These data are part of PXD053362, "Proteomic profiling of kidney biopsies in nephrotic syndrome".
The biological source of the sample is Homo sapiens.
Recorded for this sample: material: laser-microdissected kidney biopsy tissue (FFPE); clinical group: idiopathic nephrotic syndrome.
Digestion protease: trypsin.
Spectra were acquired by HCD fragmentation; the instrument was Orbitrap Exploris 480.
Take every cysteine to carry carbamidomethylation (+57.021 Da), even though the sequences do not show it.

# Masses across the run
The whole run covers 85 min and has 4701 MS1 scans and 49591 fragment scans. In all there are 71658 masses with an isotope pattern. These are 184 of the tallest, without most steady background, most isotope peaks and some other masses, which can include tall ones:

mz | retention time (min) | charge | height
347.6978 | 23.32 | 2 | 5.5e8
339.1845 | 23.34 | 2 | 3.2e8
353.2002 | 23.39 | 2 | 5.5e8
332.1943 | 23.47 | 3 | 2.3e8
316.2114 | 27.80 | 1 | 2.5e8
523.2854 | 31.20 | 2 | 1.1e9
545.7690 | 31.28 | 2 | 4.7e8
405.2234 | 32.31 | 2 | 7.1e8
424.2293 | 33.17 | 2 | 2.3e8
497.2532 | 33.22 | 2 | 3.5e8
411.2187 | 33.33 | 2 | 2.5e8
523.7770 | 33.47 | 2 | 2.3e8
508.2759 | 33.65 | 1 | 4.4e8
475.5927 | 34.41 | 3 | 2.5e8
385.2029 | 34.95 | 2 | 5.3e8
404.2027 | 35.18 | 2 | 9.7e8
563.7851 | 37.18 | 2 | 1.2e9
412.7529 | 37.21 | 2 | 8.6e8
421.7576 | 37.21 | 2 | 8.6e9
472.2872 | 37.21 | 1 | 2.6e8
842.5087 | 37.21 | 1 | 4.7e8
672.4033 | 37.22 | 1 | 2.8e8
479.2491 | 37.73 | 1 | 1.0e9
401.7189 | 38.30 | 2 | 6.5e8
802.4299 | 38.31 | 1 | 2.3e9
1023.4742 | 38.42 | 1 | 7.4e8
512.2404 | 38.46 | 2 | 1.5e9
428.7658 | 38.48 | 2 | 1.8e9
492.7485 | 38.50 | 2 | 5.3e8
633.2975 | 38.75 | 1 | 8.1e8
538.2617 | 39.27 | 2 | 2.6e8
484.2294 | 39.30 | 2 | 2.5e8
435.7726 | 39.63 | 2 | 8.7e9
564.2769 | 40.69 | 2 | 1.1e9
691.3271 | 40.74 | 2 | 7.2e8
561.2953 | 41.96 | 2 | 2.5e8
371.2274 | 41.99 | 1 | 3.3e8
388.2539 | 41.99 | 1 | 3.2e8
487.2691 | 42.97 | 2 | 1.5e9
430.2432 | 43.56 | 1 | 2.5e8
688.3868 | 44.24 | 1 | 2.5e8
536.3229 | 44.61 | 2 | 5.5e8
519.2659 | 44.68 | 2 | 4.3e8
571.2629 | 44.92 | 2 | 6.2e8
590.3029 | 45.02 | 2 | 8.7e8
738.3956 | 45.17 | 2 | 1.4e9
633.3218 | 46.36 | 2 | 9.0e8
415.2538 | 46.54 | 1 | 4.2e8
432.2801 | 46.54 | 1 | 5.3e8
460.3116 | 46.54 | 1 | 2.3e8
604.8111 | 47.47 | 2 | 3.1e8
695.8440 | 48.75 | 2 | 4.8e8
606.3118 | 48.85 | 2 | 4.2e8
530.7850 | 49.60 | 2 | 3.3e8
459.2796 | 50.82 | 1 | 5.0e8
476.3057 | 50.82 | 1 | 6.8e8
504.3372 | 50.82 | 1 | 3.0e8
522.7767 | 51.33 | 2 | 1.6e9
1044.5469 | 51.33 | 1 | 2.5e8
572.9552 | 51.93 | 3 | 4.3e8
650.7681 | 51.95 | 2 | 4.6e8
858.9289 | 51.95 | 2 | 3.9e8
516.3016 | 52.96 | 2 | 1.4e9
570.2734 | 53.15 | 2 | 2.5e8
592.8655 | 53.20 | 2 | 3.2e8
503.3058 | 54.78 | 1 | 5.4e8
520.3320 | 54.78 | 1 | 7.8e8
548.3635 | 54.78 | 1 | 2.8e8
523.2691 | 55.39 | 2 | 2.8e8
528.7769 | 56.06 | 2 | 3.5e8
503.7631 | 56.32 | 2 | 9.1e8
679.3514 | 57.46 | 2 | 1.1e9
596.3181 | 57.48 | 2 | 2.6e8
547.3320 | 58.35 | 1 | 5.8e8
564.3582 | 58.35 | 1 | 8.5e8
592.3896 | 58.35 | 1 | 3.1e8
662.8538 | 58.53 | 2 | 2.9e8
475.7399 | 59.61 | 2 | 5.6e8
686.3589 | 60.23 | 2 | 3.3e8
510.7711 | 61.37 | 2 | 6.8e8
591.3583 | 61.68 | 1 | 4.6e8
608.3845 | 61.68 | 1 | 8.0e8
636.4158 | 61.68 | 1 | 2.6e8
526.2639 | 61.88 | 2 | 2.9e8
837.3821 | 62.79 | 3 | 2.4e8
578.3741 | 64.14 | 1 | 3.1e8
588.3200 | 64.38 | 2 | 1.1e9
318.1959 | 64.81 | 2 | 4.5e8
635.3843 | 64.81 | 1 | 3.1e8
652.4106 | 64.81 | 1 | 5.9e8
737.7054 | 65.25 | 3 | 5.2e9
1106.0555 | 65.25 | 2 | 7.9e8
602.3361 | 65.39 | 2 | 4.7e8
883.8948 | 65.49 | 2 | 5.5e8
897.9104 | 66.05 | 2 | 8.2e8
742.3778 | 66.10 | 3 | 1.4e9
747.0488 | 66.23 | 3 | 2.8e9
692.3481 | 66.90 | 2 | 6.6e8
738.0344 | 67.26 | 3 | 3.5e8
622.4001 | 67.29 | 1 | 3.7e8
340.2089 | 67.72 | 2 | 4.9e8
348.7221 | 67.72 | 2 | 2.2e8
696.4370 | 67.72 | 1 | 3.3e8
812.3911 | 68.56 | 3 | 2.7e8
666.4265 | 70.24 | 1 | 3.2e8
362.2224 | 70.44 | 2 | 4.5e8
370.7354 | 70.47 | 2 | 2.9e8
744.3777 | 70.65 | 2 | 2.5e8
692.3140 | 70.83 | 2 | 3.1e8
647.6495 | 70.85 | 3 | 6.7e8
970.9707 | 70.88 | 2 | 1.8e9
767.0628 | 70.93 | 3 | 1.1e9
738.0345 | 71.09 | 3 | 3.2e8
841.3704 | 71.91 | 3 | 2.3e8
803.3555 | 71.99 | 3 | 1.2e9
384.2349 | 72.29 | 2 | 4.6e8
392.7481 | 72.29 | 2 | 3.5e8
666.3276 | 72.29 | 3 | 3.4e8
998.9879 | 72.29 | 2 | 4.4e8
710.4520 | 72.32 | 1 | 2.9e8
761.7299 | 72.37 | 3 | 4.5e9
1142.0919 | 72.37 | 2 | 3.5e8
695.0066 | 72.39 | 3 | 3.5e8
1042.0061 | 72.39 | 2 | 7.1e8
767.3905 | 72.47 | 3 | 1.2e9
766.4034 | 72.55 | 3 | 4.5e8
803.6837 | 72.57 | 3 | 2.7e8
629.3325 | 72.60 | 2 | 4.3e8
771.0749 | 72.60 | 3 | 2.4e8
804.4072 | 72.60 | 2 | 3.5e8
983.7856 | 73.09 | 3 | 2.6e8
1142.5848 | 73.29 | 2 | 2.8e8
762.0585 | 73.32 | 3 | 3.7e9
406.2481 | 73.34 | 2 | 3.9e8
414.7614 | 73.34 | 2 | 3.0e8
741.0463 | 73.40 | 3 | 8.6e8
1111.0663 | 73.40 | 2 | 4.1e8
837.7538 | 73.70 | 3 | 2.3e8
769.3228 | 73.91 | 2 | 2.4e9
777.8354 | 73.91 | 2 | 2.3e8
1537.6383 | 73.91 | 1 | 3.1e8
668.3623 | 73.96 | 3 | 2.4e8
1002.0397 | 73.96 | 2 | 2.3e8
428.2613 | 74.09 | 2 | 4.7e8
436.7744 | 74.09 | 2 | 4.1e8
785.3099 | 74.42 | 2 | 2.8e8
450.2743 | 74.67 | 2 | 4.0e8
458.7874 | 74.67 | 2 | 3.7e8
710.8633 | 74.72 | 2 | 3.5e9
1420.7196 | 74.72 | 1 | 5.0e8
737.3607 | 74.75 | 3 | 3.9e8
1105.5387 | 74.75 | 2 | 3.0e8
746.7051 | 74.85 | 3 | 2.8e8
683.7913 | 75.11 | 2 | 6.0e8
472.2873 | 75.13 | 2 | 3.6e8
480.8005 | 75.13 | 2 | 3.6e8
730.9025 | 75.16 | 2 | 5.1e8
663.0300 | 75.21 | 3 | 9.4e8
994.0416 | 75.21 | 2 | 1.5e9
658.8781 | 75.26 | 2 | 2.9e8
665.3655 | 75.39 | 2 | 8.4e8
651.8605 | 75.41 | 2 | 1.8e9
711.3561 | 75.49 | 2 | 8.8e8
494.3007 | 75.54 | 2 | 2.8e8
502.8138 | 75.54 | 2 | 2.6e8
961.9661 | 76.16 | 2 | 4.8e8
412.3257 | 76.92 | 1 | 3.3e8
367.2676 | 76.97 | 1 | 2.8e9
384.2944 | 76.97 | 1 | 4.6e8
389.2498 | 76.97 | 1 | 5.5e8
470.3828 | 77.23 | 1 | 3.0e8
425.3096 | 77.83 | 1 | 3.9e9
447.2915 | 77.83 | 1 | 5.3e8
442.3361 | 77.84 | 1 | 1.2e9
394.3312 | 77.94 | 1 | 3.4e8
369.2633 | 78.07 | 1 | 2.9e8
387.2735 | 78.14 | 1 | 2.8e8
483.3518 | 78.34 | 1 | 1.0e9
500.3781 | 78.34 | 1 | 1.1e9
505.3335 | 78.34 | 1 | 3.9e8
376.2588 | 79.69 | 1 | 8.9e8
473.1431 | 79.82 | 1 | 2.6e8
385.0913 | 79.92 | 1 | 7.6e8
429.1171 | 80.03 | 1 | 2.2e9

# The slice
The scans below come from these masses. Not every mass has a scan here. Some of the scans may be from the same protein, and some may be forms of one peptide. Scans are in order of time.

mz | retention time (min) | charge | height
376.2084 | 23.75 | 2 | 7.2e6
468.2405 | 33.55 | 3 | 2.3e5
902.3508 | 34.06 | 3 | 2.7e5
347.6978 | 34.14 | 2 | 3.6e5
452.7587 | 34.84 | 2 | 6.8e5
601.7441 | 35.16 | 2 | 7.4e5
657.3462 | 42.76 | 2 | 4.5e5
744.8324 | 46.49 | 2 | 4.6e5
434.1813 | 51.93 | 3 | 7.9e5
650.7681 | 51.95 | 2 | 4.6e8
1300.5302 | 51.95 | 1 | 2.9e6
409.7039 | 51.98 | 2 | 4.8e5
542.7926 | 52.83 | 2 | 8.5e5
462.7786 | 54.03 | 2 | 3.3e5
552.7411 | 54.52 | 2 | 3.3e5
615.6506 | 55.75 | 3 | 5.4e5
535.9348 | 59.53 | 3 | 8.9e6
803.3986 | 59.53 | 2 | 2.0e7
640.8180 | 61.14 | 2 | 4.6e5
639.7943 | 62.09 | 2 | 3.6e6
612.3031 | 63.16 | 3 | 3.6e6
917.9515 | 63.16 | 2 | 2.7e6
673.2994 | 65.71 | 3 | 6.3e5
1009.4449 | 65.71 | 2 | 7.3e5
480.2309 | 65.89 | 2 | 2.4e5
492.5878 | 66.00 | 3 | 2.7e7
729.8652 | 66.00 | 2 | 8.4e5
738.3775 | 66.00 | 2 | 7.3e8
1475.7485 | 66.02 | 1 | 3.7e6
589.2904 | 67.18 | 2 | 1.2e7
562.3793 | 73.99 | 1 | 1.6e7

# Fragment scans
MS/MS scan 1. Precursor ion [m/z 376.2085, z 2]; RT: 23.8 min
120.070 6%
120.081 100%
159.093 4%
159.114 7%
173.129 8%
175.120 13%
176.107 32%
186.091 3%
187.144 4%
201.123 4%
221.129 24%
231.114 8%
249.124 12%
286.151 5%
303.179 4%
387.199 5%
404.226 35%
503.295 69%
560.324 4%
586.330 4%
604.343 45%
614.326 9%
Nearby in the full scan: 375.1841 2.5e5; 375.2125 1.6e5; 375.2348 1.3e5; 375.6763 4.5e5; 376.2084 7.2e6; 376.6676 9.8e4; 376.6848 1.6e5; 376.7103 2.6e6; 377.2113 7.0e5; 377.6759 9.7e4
First choice: FTTGGLR
Est. probability: 0.90
Next best: -
Protein: Tenascin-X (TNXB, P22105)
What each peak is: immonium F (120.081), y1+ (175.120), a2+ (221.129), b2-H2O+ (231.114), b2+ (249.124), y5+ (503.295), y6-H2O+ (586.330), y6+ (604.343)

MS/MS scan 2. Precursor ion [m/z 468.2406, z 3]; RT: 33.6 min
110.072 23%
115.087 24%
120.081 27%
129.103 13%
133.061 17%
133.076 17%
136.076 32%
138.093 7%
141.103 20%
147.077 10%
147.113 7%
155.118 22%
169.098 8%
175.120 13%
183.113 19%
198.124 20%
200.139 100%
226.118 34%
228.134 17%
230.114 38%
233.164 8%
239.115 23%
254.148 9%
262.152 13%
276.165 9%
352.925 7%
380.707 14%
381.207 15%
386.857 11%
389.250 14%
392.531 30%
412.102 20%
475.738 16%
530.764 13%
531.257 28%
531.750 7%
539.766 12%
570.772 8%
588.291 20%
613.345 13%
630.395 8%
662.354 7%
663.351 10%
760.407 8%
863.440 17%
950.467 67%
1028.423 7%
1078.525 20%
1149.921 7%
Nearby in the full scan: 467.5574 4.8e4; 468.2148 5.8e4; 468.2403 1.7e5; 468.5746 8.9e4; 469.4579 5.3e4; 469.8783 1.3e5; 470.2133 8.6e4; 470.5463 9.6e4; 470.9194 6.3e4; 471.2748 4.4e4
First choice: NLPQSSYSHLTR
Est. probability: 0.99
Next best: -
Protein: Extracellular matrix protein 1 (ECM1, Q16610)
What each peak is: immonium H (110.072), immonium Y (136.076), y1+ (175.120), internal PQ-CO (198.124), a2+ (200.139), internal PQ (226.118), b2+ (228.134), y2+ (276.165), y3+ (389.250), y10+++ (392.531), y8++ (475.738), y9-H2O++ (530.764), y9-NH3++ (531.257), y9++ (539.766), y10++ (588.291), y5+ (613.345), y7+ (863.440), y8+ (950.467), y9+ (1078.525)

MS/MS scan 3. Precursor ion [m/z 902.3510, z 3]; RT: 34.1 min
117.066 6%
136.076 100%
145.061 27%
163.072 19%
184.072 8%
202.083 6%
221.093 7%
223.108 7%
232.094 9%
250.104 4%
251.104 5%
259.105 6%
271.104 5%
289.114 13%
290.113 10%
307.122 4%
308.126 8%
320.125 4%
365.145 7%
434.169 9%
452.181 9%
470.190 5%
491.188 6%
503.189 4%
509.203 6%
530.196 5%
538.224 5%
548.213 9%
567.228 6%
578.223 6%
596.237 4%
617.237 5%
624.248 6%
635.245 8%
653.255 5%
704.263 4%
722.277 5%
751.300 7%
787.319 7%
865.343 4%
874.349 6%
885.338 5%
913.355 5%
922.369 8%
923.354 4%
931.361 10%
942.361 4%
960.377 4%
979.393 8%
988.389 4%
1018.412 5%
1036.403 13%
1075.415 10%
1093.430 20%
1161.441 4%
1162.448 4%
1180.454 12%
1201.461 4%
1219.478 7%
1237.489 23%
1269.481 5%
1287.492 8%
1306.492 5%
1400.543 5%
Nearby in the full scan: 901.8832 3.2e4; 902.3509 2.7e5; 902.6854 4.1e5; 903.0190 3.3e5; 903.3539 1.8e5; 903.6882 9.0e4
First choice: GSYGSGGSSYGSGGGSYGSGGGGGGHGSYGSGS
Est. probability: 0.99
Next best: -
Protein: Keratin, type II cytoskeletal 1 (KRT1, P04264) (or a close relative), a common contaminant
What each peak is: a2+ (117.066), immonium Y (136.076), b2+ (145.061), y2+ (163.072), internal GSG-H2O (184.072), internal GSG (202.083), internal YG (221.093), internal SY-CO (223.108), y3-H2O+ (232.094), y3+ (250.104), internal SY (251.104), internal GSGG (259.105), y4-H2O+ (289.114), b3-H2O+ (290.113), y4+ (307.122), b3+ (308.126), b4+ (365.145), b5-H2O+ (434.169), b5+ (452.181), y5+ (470.190), b6-H2O+ (491.188), b6+ (509.203), b7-H2O+ (548.213), y7-H2O+ (596.237), b8-H2O+ (635.245), b8+ (653.255), b9-H2O+ (722.277), y8+ (751.300), y10+ (865.343), b10-H2O+ (885.338), y11+ (922.369), b11-H2O+ (942.361), b11+ (960.377), y12+ (979.393), y13-H2O+ (1018.412), y13+ (1036.403), y14-H2O+ (1075.415), y14+ (1093.430), b14+ (1161.441), y15-H2O+ (1162.448), y15+ (1180.454), y16-H2O+ (1219.478), y16+ (1237.489), b16-H2O+ (1287.492), y17+ (1400.543)

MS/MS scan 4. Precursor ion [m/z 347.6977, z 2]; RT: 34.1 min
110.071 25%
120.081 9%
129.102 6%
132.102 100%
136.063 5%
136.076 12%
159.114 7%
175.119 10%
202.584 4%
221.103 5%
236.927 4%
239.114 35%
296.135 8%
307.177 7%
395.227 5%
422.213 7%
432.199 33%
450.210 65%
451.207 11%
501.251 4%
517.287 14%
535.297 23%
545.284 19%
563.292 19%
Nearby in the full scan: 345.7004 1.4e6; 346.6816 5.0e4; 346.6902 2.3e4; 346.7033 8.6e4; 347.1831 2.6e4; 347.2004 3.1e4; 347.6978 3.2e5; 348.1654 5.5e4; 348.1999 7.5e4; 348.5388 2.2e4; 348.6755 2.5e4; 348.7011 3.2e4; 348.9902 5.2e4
First choice: HTGPGIL
Est. probability: 0.80
Next best: HTGPGLL - 0.15
Protein: Peptidyl-prolyl cis-trans isomerase A (PPIA, P62937) (or a close relative)
What each peak is (best match): immonium H (110.071), y1+ (132.102), b2-H2O+ (221.103), b2+ (239.114), b3+ (296.135), a5+ (422.213), b5-H2O+ (432.199), b5+ (450.210), a6+ (535.297), b6-H2O+ (545.284), b6+ (563.292)

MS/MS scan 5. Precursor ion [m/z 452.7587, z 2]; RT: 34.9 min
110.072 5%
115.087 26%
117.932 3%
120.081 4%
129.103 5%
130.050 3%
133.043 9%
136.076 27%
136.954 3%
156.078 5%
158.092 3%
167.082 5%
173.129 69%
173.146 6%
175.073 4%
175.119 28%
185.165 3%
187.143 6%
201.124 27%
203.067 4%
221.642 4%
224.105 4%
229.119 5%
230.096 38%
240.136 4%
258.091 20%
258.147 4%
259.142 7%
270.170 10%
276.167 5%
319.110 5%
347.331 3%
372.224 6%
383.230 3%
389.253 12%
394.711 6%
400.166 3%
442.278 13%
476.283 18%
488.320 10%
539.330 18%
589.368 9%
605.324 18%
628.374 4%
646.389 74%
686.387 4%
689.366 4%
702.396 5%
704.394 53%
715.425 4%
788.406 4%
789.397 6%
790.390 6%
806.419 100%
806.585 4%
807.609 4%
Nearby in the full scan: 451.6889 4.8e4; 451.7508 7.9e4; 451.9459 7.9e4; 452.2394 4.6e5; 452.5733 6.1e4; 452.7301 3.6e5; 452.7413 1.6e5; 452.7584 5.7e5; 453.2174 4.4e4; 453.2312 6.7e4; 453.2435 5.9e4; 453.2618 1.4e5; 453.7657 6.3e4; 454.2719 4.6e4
First choice: TVVESLTR
Est. probability: 0.99
Next best: -
Protein: Collagen alpha-1(XIV) chain (COL14A1, Q05707)
What each peak is: y1-NH3+ (158.092), a2+ (173.129), y1+ (175.119), b2+ (201.124), y2-NH3+ (259.142), y2+ (276.167), y3-NH3+ (372.224), y3+ (389.253), y4+ (476.283), y5+ (605.324), y6-H2O+ (686.387), y6+ (704.394)

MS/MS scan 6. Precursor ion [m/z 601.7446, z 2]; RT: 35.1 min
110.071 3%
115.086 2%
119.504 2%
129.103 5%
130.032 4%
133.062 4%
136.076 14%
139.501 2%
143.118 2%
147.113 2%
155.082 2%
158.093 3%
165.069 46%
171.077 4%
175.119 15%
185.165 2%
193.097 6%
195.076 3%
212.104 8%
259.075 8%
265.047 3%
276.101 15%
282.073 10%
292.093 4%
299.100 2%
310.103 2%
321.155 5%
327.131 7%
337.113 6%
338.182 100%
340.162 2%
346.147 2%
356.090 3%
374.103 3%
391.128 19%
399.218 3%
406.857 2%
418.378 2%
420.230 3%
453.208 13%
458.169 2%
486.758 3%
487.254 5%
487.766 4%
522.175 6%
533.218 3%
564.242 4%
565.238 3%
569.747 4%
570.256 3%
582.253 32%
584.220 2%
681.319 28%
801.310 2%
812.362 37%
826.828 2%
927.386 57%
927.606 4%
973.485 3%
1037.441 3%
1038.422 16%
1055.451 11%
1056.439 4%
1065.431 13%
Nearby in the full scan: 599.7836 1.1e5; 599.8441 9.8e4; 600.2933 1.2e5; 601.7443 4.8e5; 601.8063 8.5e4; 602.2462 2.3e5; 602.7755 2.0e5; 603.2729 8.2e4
First choice: M[Oxidation]QDMVEDYR
Est. probability: 0.99
Next best: -
Protein: Keratin, type II cytoskeletal 1 (KRT1, P04264) (or a close relative), a common contaminant
What each peak is: immonium Y (136.076), y1-NH3+ (158.093), y1+ (175.119), b2-CH4SO+ (212.104), b2-NH3+ (259.075), b2+ (276.101), y2-NH3+ (321.155), b3-CH4SO+ (327.131), y2+ (338.182), b3-NH3+ (374.103), b3+ (391.128), y3+ (453.208), b4-CH4SO+ (458.169), b4+ (522.175), y4-H2O+ (564.242), prec-CH4SO++ (569.747), y4+ (582.253), y5+ (681.319), b7-CH4SO+ (801.310), y6+ (812.362), y7+ (927.386), y8-H2O+ (1037.441), y8-NH3+ (1038.422), y8+ (1055.451)

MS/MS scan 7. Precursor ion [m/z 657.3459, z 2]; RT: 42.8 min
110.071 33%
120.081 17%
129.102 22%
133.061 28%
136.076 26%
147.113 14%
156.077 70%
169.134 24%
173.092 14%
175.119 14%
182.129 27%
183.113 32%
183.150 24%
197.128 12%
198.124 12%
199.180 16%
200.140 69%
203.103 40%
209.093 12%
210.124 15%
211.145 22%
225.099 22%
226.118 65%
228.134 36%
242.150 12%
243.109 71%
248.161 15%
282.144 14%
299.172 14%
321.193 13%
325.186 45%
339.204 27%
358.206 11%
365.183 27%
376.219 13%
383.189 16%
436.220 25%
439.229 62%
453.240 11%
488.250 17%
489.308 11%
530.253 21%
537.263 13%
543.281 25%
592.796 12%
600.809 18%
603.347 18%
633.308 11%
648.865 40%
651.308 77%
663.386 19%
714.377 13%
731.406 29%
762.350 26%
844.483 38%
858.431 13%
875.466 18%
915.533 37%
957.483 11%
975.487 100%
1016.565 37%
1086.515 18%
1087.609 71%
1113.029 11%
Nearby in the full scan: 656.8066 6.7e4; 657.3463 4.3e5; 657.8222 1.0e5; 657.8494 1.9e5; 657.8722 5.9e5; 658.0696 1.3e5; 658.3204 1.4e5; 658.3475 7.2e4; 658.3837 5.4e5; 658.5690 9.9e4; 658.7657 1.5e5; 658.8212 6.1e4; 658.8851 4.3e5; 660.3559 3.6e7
First choice: LPQPVQPDPVSH
Est. probability: 0.99
Next best: -
Protein: Integrin beta-1 (ITGB1, P05556)
What each peak is: immonium H (110.071), y1+ (156.077), a2+ (183.150), b2+ (211.145), y2-H2O+ (225.099), y2+ (243.109), b3-H2O+ (321.193), internal QPV (325.186), b3+ (339.204), y4+ (439.229), y9++ (488.250), y10-H2O++ (543.281), y11++ (600.809), y6-H2O+ (633.308), y6+ (651.308), b6+ (663.386), y7-NH3+ (762.350), b8-NH3+ (858.431), b8+ (875.466), y9-H2O+ (957.483), y9+ (975.487), y10-NH3+ (1086.515)

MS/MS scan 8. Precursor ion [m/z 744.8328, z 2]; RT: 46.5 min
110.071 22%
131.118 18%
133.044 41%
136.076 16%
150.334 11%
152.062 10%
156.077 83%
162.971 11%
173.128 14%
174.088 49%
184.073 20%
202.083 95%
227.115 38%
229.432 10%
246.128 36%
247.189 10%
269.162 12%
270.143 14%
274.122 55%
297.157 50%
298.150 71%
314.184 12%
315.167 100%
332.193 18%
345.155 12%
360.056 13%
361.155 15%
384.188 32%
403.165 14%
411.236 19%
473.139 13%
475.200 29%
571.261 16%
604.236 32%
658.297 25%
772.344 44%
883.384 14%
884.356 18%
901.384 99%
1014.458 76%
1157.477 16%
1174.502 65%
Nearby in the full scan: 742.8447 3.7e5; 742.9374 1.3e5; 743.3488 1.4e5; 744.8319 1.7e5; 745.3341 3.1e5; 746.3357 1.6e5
First choice: NSLCIENSCIAAH
Est. probability: 0.99
Next best: -
Protein: Transforming growth factor-beta-induced protein ig-h3 (TGFBI, Q15582)
What each peak is: immonium H (110.071), immonium C(cam) (133.044), y1+ (156.077), a2+ (174.088), b2-H2O+ (184.073), b2+ (202.083), y2+ (227.115), internal LC-CO (246.128), internal LC (274.122), b3-H2O+ (297.157), y3+ (298.150), b3+ (315.167), internal SLC (361.155), internal CIE (403.165), y4+ (411.236), b4+ (475.200), y5+ (571.261), y6+ (658.297), y7+ (772.344), y8-H2O+ (883.384), y8-NH3+ (884.356), y8+ (901.384), y9+ (1014.458), y10-NH3+ (1157.477), y10+ (1174.502)

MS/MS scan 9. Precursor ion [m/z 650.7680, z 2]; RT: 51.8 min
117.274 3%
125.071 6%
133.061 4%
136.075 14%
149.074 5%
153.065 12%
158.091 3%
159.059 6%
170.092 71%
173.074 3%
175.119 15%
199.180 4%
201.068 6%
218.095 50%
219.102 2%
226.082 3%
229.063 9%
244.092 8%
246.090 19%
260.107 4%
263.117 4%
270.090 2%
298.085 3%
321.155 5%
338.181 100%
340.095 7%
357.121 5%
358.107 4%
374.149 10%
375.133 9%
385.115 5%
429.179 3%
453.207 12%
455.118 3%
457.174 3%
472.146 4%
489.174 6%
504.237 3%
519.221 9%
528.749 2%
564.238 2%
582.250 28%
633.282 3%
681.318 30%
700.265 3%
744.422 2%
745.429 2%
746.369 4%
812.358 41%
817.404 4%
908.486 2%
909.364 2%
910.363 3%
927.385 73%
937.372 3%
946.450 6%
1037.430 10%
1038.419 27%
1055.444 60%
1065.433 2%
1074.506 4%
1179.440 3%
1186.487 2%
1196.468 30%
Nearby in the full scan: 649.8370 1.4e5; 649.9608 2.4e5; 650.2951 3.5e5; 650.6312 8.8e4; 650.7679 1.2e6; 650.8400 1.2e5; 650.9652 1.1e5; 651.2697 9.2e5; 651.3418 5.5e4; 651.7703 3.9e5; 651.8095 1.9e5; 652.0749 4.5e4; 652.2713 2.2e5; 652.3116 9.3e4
Relative to scan 6, the neutral mass is about 98.05 Da heavier. Shared peaks include that scan's y1+, y2+, y3+, y4+, y5+, y6+, y7+ and y8+. Shifted by that mass: that scan's b2+ to 374.149 (b3+ here), b3+ to 489.174 (b4+ here).
First choice: NMQDMVEDYR
Est. probability: 0.99
Next best: -
Protein: Keratin, type II cytoskeletal 1 (KRT1, P04264) (or a close relative), a common contaminant
What each peak is: immonium Y (136.075), y1-NH3+ (158.091), y1+ (175.119), a2+ (218.095), b2-NH3+ (229.063), internal QD (244.092), b2+ (246.090), internal MQ (260.107), y2-NH3+ (321.155), y2+ (338.181), b3-NH3+ (357.121), b3+ (374.149), internal MQD (375.133), y3+ (453.207), b4-NH3+ (472.146), b4+ (489.174), y8-H2O++ (519.221), y4-H2O+ (564.238), y4+ (582.250), y5+ (681.318), y6+ (812.358), y7-NH3+ (910.363), y7+ (927.385), y8-H2O+ (1037.430), y8-NH3+ (1038.419), y8+ (1055.444), y9+ (1186.487)

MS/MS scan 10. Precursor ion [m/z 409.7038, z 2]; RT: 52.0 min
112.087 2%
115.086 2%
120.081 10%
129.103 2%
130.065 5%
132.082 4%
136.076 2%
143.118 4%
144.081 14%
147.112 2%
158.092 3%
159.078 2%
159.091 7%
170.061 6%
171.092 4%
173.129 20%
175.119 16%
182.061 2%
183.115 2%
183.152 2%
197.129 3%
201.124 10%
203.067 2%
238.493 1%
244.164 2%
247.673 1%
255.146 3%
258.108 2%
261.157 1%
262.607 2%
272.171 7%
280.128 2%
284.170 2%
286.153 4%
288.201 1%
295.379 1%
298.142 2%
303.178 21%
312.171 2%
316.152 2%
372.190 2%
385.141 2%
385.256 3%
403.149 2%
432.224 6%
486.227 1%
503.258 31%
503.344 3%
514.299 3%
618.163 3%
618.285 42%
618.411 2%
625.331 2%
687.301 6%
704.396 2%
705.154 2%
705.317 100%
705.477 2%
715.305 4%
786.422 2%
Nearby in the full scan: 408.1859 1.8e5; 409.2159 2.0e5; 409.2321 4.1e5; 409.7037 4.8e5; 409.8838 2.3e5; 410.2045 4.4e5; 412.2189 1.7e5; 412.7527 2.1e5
First choice: ISDAEQR
Est. probability: 0.99
Next best: -
Protein: Keratin, type II cytoskeletal 1 (KRT1, P04264) (or a close relative), a common contaminant
What each peak is: immonium R-NH3 (112.087), y1-NH3+ (158.092), a2+ (173.129), y1+ (175.119), b2-H2O+ (183.115), b2+ (201.124), internal SD (203.067), internal EQ (258.108), y2-NH3+ (286.153), b3-H2O+ (298.142), y2+ (303.178), b3+ (316.152), internal SDAE (403.149), y3+ (432.224), y4-NH3+ (486.227), y4+ (503.258), y5+ (618.285), y6-H2O+ (687.301), y6+ (705.317)

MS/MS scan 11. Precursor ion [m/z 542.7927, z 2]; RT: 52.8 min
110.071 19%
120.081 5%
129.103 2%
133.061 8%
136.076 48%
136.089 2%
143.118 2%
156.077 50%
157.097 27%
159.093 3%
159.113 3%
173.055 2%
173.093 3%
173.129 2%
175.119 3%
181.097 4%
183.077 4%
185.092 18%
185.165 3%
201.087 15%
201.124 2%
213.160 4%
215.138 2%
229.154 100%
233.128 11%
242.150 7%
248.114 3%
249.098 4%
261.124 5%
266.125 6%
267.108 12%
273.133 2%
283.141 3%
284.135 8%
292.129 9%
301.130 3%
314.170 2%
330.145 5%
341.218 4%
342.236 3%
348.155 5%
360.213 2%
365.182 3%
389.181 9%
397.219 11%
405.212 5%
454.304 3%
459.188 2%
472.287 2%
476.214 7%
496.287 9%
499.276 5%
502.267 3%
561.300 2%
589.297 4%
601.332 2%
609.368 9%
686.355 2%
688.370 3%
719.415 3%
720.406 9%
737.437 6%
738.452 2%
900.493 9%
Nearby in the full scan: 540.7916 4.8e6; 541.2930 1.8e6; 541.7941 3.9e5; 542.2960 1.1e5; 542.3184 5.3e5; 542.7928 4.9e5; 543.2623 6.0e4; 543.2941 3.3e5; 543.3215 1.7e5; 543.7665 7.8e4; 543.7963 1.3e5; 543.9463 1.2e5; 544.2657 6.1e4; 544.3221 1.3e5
First choice: SPYQLVLQH
Est. probability: 0.99
Next best: -
Protein: Transforming growth factor-beta-induced protein ig-h3 (TGFBI, Q15582)
What each peak is: immonium H (110.071), immonium Y (136.076), y1+ (156.077), a2+ (157.097), b2+ (185.092), internal LV-CO (185.165), internal LV (213.160), internal PY-CO (233.128), internal QL (242.150), internal PY (261.124), y2-H2O+ (266.125), y2-NH3+ (267.108), y2+ (284.135), internal YQ (292.129), b3-H2O+ (330.145), internal QLV (341.218), b3+ (348.155), internal PYQ (389.181), y3+ (397.219), internal YQL (405.212), internal QLVL (454.304), b4-NH3+ (459.188), b4+ (476.214), y4+ (496.287), y8++ (499.276), internal PYQL (502.267), a5+ (561.300), b5+ (589.297), internal PYQLV (601.332), y5+ (609.368), b6+ (688.370), y6-NH3+ (720.406), y6+ (737.437), y7+ (900.493)

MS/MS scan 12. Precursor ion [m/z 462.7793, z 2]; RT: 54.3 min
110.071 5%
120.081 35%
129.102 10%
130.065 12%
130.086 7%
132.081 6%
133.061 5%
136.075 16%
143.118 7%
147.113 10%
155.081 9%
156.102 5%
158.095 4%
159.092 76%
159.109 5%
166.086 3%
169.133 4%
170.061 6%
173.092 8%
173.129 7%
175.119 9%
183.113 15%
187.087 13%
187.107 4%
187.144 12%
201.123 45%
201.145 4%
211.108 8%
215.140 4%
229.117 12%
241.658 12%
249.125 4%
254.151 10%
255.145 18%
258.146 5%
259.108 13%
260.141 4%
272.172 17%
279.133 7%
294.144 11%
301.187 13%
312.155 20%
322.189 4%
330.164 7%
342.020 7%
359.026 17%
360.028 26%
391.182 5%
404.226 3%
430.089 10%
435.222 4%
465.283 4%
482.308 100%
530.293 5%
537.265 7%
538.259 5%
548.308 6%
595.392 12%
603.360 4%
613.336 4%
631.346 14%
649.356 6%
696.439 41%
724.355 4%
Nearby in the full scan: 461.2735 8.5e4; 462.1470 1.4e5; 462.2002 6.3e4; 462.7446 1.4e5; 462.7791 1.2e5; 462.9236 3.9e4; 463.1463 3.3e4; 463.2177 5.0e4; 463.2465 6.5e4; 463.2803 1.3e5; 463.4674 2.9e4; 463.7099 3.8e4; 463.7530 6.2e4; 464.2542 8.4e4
First choice: EVTLPLPR
Est. probability: 0.98
Next best: -
Protein: Collagen alpha-1(XII) chain (COL12A1, Q99715)
What each peak is: y1-NH3+ (158.095), y1+ (175.119), a2+ (201.123), b2-H2O+ (211.108), b2+ (229.117), y4++ (241.658), y2-NH3+ (255.145), y2+ (272.172), b3-H2O+ (312.155), b3+ (330.164), y4-NH3+ (465.283), y4+ (482.308), y5+ (595.392), y6+ (696.439)

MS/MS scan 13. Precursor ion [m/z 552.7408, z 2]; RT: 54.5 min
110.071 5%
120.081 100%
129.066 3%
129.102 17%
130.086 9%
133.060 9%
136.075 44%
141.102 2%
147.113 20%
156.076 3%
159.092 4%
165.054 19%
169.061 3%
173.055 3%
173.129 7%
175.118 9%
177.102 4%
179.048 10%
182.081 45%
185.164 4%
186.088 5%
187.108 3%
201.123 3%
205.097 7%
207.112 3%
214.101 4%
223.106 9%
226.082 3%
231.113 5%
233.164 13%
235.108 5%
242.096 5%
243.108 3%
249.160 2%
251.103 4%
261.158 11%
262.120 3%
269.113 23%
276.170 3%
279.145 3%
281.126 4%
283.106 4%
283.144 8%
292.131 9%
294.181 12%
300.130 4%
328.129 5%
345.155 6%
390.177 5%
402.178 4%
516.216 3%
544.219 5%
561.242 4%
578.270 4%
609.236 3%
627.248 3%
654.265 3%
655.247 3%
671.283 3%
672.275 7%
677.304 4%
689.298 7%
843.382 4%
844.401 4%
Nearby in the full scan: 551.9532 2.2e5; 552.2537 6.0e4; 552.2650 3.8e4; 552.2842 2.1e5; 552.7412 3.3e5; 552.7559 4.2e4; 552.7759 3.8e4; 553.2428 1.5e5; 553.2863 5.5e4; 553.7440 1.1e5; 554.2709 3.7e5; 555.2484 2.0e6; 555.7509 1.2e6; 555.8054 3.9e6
First choice: FGGQGNQFSY
Est. probability: 0.99
Next best: -
Protein: Filaggrin-2 (FLG2, Q5D862), a common contaminant
What each peak is: immonium F (120.081), immonium Y (136.075), a2+ (177.102), y1+ (182.081), internal GQ (186.088), b2+ (205.097), internal FS-CO (207.112), internal FS (235.108), internal NQ (243.108), y2-H2O+ (251.103), b3+ (262.120), y2+ (269.113), internal QGN (300.130), b4+ (390.177), b6+ (561.242), b7-H2O+ (671.283), b7-NH3+ (672.275), b7+ (689.298)

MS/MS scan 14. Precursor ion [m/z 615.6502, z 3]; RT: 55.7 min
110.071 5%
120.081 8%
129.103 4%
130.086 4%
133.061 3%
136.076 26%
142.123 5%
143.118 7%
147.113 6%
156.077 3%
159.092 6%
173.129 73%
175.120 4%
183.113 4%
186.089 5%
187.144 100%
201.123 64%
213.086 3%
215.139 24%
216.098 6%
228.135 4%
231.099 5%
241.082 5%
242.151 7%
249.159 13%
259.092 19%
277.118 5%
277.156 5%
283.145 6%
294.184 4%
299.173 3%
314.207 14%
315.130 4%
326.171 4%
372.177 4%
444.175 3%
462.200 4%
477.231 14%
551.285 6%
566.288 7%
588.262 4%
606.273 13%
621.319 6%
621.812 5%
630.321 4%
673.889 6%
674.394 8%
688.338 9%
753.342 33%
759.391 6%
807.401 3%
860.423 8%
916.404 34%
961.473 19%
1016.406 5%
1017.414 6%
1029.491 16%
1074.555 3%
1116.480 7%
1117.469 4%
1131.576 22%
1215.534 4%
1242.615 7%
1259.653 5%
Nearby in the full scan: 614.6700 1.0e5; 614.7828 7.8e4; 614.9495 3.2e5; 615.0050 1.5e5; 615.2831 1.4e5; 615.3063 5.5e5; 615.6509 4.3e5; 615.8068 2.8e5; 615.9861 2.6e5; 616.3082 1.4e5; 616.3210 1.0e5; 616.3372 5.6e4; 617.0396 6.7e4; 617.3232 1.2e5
First choice: TIEEIQGLTTAHEQFK
Est. probability: 0.99
Next best: -
Protein: Alpha-actinin-1 (ACTN1, P12814)
What each peak is: immonium H (110.071), immonium F (120.081), y1-H2O+ (129.103), y1-NH3+ (130.086), y1+ (147.113), a2+ (187.144), b2+ (215.139), y2-NH3+ (277.156), y2+ (294.184), internal IQG (299.173), b3-H2O+ (326.171), internal IEE (372.177), y4+ (551.285), y10++ (566.288), y11-H2O++ (621.319), y11-NH3++ (621.812), y11++ (630.321), y5+ (688.338), y14-NH3++ (807.401), y7+ (860.423), y8+ (961.473), y9+ (1074.555), y10+ (1131.576), y11-NH3+ (1242.615), y11+ (1259.653)

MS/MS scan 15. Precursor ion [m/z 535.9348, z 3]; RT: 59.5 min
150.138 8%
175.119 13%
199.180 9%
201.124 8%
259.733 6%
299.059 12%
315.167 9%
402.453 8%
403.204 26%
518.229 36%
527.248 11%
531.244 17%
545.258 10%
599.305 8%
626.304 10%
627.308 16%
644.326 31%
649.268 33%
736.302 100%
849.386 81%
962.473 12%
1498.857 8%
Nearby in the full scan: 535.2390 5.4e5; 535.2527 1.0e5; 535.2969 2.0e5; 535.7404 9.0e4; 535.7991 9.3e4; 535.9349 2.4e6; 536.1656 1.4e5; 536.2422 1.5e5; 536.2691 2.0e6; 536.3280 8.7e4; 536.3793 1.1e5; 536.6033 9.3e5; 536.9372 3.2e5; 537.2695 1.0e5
First choice: ISETNVILSMDNNR
Est. probability: 0.99
Next best: -
Protein: Keratin, type II cytoskeletal 1 (KRT1, P04264) (or a close relative), a common contaminant
What each peak is: y1+ (175.119), b2+ (201.124), internal TNV (315.167), y3+ (403.204), y4+ (518.229), b5-H2O+ (527.248), b5+ (545.258), b6-H2O+ (626.304), b6-NH3+ (627.308), b6+ (644.326), y5+ (649.268), y6+ (736.302), y7+ (849.386), y8+ (962.473)

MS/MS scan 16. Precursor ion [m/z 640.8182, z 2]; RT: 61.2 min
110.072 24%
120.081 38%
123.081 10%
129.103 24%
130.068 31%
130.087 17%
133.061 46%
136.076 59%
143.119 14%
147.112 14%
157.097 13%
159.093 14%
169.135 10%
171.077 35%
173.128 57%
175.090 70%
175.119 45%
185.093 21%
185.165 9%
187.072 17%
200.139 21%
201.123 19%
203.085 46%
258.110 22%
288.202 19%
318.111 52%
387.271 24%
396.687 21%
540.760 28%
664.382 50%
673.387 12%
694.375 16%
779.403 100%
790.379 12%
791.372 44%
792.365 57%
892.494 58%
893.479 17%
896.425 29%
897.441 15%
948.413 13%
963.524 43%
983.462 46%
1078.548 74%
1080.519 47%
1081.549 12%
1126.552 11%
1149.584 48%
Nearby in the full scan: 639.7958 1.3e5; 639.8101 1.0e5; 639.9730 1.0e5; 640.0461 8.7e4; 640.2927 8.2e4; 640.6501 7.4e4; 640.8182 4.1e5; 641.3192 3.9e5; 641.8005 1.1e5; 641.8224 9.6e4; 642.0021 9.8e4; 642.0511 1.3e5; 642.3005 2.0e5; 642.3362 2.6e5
First choice: MADALDNYVIR
Est. probability: 0.99
Next best: -
Protein: Propionyl-CoA carboxylase alpha chain, mitochondrial (PCCA, P05165)
What each peak is: immonium Y (136.076), a2+ (175.090), y1+ (175.119), internal AD (187.072), b2+ (203.085), internal ADA (258.110), y2+ (288.202), b3+ (318.111), y3+ (387.271), y5+ (664.382), y6+ (779.403), y7+ (892.494), y8+ (963.524), y9+ (1078.548), y10+ (1149.584)

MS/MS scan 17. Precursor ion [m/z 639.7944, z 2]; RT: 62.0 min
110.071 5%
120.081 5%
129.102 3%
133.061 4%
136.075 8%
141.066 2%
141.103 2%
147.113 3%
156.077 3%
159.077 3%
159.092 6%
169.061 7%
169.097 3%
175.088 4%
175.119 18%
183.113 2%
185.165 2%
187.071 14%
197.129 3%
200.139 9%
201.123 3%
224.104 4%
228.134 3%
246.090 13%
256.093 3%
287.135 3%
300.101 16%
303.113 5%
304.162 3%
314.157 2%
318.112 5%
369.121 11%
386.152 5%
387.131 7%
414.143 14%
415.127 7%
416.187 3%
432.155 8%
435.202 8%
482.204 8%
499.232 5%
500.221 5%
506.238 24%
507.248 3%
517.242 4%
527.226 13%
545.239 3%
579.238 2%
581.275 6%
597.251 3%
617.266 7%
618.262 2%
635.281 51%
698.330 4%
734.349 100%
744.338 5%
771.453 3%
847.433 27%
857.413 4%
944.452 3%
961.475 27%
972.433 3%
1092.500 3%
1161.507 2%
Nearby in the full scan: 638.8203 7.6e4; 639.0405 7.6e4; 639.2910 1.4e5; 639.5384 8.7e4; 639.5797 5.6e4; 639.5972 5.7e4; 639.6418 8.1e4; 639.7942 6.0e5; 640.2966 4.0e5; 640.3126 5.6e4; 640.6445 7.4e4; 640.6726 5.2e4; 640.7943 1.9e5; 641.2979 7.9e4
First choice: EGMNIVEAMER
Est. probability: 0.99
Next best: -
Protein: Peptidyl-prolyl cis-trans isomerase A (PPIA, P62937)
What each peak is: a2+ (159.077), b2-H2O+ (169.061), y1+ (175.119), b2+ (187.071), internal NI-CO (200.139), internal NI (228.134), internal MN (246.090), y2-NH3+ (287.135), b3-H2O+ (300.101), internal GMN (303.113), y2+ (304.162), b3+ (318.112), b4-H2O+ (414.143), b4-NH3+ (415.127), b4+ (432.155), y3+ (435.202), y4+ (506.238), a5+ (517.242), b5-H2O+ (527.226), b5+ (545.239), y5-H2O+ (617.266), y5+ (635.281), y6+ (734.349), y7+ (847.433), y8-NH3+ (944.452), y8+ (961.475)

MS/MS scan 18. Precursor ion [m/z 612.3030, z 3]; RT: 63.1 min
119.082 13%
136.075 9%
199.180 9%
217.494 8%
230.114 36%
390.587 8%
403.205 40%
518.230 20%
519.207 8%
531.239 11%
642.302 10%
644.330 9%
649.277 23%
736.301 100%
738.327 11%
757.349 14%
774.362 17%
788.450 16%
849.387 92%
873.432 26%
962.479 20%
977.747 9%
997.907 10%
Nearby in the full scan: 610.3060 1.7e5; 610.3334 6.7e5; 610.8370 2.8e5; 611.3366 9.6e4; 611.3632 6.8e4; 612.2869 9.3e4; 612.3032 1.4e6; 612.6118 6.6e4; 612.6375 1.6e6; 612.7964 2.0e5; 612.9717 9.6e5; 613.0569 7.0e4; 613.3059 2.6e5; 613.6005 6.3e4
Relative to scan 15, this peptide measures about 229.10 Da heavier. Recurring here: scan 15's y3+, y4+, y5+, y6+, y7+ and y8+. Shifted by that mass: scan 15's b5+ to 774.362 (b7+ here), b6+ to 873.432 (b8+ here).
First choice: TQISETNVILSMDNNR
Est. probability: 0.99
Next best: -
Protein: Keratin, type II cytoskeletal 1 (KRT1, P04264) (or a close relative), a common contaminant
What each peak is: b2+ (230.114), y3+ (403.205), y4+ (518.230), b6-H2O+ (642.302), y5+ (649.277), y6+ (736.301), b7+ (774.362), y7+ (849.387), b8+ (873.432), y8+ (962.479)

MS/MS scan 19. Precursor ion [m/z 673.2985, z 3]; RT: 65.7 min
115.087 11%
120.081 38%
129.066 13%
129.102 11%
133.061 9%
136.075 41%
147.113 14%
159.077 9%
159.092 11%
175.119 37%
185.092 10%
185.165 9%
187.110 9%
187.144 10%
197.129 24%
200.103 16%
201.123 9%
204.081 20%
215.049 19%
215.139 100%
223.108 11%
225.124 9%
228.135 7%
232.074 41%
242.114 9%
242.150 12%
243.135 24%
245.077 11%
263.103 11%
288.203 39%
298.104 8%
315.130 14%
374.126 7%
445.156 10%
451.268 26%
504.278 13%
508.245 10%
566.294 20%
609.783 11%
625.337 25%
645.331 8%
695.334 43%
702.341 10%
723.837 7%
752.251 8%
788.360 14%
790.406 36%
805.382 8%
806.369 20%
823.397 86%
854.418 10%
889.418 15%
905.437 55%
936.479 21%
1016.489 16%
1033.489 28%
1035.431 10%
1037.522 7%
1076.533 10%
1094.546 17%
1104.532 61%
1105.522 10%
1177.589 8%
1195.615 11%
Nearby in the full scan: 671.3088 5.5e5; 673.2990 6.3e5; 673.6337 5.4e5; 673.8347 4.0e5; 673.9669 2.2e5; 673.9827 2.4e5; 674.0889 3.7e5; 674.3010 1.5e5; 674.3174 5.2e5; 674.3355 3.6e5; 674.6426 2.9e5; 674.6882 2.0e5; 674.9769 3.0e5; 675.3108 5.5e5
First choice: ACFDEEATGTIQEDYLR
Est. probability: 0.99
Next best: -
Protein: Myosin regulatory light chain 12A (MYL12A, P19105) (or a close relative)
What each peak is: immonium F (120.081), immonium Y (136.075), y1+ (175.119), a2+ (204.081), b2+ (232.074), y2+ (288.203), internal DEEA (445.156), y3+ (451.268), y4+ (566.294), y5+ (695.334), b6+ (752.251), y6-H2O+ (805.382), y6-NH3+ (806.369), y6+ (823.397), y7+ (936.479), y8+ (1037.522), y9-H2O+ (1076.533), y9+ (1094.546), y10-H2O+ (1177.589), y10+ (1195.615)

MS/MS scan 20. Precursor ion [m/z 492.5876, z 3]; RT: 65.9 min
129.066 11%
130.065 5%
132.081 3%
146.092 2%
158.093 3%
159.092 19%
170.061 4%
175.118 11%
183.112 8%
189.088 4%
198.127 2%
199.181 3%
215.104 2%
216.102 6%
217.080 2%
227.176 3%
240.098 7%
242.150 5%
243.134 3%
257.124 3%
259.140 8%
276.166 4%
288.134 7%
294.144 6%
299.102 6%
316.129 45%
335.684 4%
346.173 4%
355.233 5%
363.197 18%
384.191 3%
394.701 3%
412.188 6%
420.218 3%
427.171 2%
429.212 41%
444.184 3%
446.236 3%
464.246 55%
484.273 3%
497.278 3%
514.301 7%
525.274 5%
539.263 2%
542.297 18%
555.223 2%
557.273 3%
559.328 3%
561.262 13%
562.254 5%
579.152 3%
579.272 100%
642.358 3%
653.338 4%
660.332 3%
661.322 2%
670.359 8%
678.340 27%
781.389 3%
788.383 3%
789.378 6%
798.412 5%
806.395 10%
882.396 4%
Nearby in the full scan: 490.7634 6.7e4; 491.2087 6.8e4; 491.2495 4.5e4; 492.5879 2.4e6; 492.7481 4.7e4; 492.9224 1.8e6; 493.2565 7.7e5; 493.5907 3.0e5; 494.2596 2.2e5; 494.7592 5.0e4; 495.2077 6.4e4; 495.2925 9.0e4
First choice: WELLQQVDTSTR
Est. probability: 0.99
Next best: -
Protein: Keratin, type II cytoskeletal 1 (KRT1, P04264) (or a close relative), a common contaminant
What each peak is: y1-NH3+ (158.093), immonium W (159.092), y1+ (175.118), internal TS (189.088), internal LL-CO (199.181), internal VD (215.104), internal DT (217.080), internal LL (227.176), internal LQ (242.150), internal EL (243.134), internal QQ (257.124), y2-NH3+ (259.140), y2+ (276.166), a2+ (288.134), b2+ (316.129), y3-NH3+ (346.173), internal LLQ (355.233), y3+ (363.197), y7-H2O++ (394.701), b3+ (429.212), y4-H2O+ (446.236), y4+ (464.246), internal ELLQ (484.273), a4+ (514.301), b4+ (542.297), y5-H2O+ (561.262), y5+ (579.272), a5+ (642.358), y6-H2O+ (660.332), b5+ (670.359), y6+ (678.340), b6-NH3+ (781.389), y7-H2O+ (788.383), y7-NH3+ (789.378), b6+ (798.412), y7+ (806.395)

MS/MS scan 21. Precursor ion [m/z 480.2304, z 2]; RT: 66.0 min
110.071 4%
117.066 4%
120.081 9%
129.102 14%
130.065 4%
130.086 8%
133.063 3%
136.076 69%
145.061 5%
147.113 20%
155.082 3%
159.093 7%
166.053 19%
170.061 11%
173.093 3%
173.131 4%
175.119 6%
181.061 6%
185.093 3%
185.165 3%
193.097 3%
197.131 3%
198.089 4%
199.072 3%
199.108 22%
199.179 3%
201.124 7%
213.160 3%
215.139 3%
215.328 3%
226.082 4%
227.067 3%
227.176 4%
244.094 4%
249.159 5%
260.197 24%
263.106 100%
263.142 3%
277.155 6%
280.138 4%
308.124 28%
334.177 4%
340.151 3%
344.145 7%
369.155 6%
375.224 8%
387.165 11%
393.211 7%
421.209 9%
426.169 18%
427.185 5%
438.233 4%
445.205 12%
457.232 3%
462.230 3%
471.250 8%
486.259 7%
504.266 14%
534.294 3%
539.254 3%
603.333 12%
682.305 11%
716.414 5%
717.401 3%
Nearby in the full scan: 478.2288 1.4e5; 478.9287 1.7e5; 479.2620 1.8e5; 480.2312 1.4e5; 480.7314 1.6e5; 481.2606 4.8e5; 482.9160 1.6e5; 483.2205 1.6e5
First choice: SGYLLYPM[Oxidation]
Est. probability: 0.95
Next best: -
Protein: Collagen alpha-1(VIII) chain (COL8A1, P27658)
What each peak is: a2+ (117.066), immonium Y (136.076), b2+ (145.061), y1+ (166.053), y2-CH4SO+ (199.108), internal LL-CO (199.179), internal LL (227.176), internal YL-CO (249.159), y2+ (263.106), internal YL (277.155), b3+ (308.124), internal GYL (334.177), a4+ (393.211), b4+ (421.209), y3+ (426.169), b5+ (534.294), y4+ (539.254)

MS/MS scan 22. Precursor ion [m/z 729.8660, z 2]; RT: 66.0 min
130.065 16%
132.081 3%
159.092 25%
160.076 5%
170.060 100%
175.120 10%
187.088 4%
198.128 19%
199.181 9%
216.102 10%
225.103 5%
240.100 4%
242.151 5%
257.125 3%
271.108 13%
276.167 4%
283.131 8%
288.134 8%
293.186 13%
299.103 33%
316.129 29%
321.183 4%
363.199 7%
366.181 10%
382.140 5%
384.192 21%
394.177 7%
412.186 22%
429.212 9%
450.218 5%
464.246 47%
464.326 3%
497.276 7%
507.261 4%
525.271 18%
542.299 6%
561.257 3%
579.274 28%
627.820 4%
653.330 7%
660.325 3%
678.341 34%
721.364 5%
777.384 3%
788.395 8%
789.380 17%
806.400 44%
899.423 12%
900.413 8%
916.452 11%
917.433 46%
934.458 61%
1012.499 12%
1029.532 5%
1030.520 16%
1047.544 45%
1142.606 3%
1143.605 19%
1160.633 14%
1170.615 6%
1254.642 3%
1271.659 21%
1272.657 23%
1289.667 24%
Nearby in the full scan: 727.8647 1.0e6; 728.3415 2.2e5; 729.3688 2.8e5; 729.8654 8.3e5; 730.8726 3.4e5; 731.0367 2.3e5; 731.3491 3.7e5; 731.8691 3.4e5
First choice: unidentified

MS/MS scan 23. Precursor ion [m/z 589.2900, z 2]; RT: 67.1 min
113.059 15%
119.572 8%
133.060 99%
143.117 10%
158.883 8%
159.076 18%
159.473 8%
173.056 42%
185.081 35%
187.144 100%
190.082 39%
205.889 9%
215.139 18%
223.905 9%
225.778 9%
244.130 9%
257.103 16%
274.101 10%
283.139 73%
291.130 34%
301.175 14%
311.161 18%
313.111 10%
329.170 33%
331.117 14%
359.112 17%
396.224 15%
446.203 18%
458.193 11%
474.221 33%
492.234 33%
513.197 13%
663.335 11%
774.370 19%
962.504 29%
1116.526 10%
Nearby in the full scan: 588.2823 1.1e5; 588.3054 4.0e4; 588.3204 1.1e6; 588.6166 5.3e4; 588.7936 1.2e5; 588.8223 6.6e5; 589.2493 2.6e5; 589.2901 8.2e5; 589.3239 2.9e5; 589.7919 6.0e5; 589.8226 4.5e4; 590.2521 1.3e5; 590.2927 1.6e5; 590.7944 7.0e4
First choice: none found

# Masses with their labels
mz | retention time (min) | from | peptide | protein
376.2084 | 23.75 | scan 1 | FTTGGLR | TNXB
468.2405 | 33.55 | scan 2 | NLPQSSYSHLTR | ECM1
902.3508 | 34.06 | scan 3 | GSYGSGGSSYGSGGGSYGSGGGGGGHGSYGSGS | KRT1 (or a close relative), a contaminant
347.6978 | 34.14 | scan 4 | HTGPGIL (I or L uncertain) | PPIA (or a close relative)
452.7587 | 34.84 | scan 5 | TVVESLTR | COL14A1
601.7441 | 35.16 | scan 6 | M[Oxidation]QDMVEDYR | KRT1 (or a close relative), a contaminant
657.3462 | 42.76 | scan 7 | LPQPVQPDPVSH | ITGB1
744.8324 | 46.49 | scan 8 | NSLCIENSCIAAH | TGFBI
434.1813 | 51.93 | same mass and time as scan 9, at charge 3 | NMQDMVEDYR | KRT1 (or a close relative), a contaminant
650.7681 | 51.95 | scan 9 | NMQDMVEDYR | KRT1 (or a close relative), a contaminant
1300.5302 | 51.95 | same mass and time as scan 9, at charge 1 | NMQDMVEDYR | KRT1 (or a close relative), a contaminant
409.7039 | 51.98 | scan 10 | ISDAEQR | KRT1 (or a close relative), a contaminant
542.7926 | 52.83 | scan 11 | SPYQLVLQH | TGFBI
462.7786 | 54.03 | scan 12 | EVTLPLPR | COL12A1
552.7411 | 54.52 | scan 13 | FGGQGNQFSY | FLG2, a contaminant
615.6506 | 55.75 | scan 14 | TIEEIQGLTTAHEQFK | ACTN1
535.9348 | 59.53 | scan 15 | ISETNVILSMDNNR | KRT1 (or a close relative), a contaminant
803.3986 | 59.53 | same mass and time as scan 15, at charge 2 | ISETNVILSMDNNR | KRT1 (or a close relative), a contaminant
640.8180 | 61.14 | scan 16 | MADALDNYVIR | PCCA
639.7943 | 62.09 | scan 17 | EGMNIVEAMER | PPIA
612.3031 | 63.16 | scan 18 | TQISETNVILSMDNNR | KRT1 (or a close relative), a contaminant
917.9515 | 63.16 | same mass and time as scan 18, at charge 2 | TQISETNVILSMDNNR | KRT1 (or a close relative), a contaminant
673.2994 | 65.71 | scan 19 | ACFDEEATGTIQEDYLR | MYL12A (or a close relative)
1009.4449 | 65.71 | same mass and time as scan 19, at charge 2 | ACFDEEATGTIQEDYLR | MYL12A (or a close relative)
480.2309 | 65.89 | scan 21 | SGYLLYPM[Oxidation] | COL8A1
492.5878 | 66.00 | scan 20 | WELLQQVDTSTR | KRT1 (or a close relative), a contaminant
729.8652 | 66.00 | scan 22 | unknown | -
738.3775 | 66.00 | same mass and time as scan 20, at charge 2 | WELLQQVDTSTR | KRT1 (or a close relative), a contaminant
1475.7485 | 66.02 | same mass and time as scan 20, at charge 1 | WELLQQVDTSTR | KRT1 (or a close relative), a contaminant
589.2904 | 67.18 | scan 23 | unknown | -
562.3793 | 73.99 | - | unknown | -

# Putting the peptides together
- Scans 3, 6, 9, 10, 15, 18 and 20: 7 peptides of Keratin, type II cytoskeletal 1 (KRT1, P04264), a common contaminant. These scans cover residues 212-223, 258-267, 328-343, 426-432 and 550-582 of its 644 residues.
- Scans 4 and 17: 2 peptides of Peptidyl-prolyl cis-trans isomerase A (PPIA, P62937). These scans cover residues 92-98 and 134-144 of its 165 residues. 1 of the peptides could also come from a close relative.
- Scans 8 and 11: 2 peptides of Transforming growth factor-beta-induced protein ig-h3 (TGFBI, Q15582). These scans cover residues 28-36 and 470-482 of its 683 residues.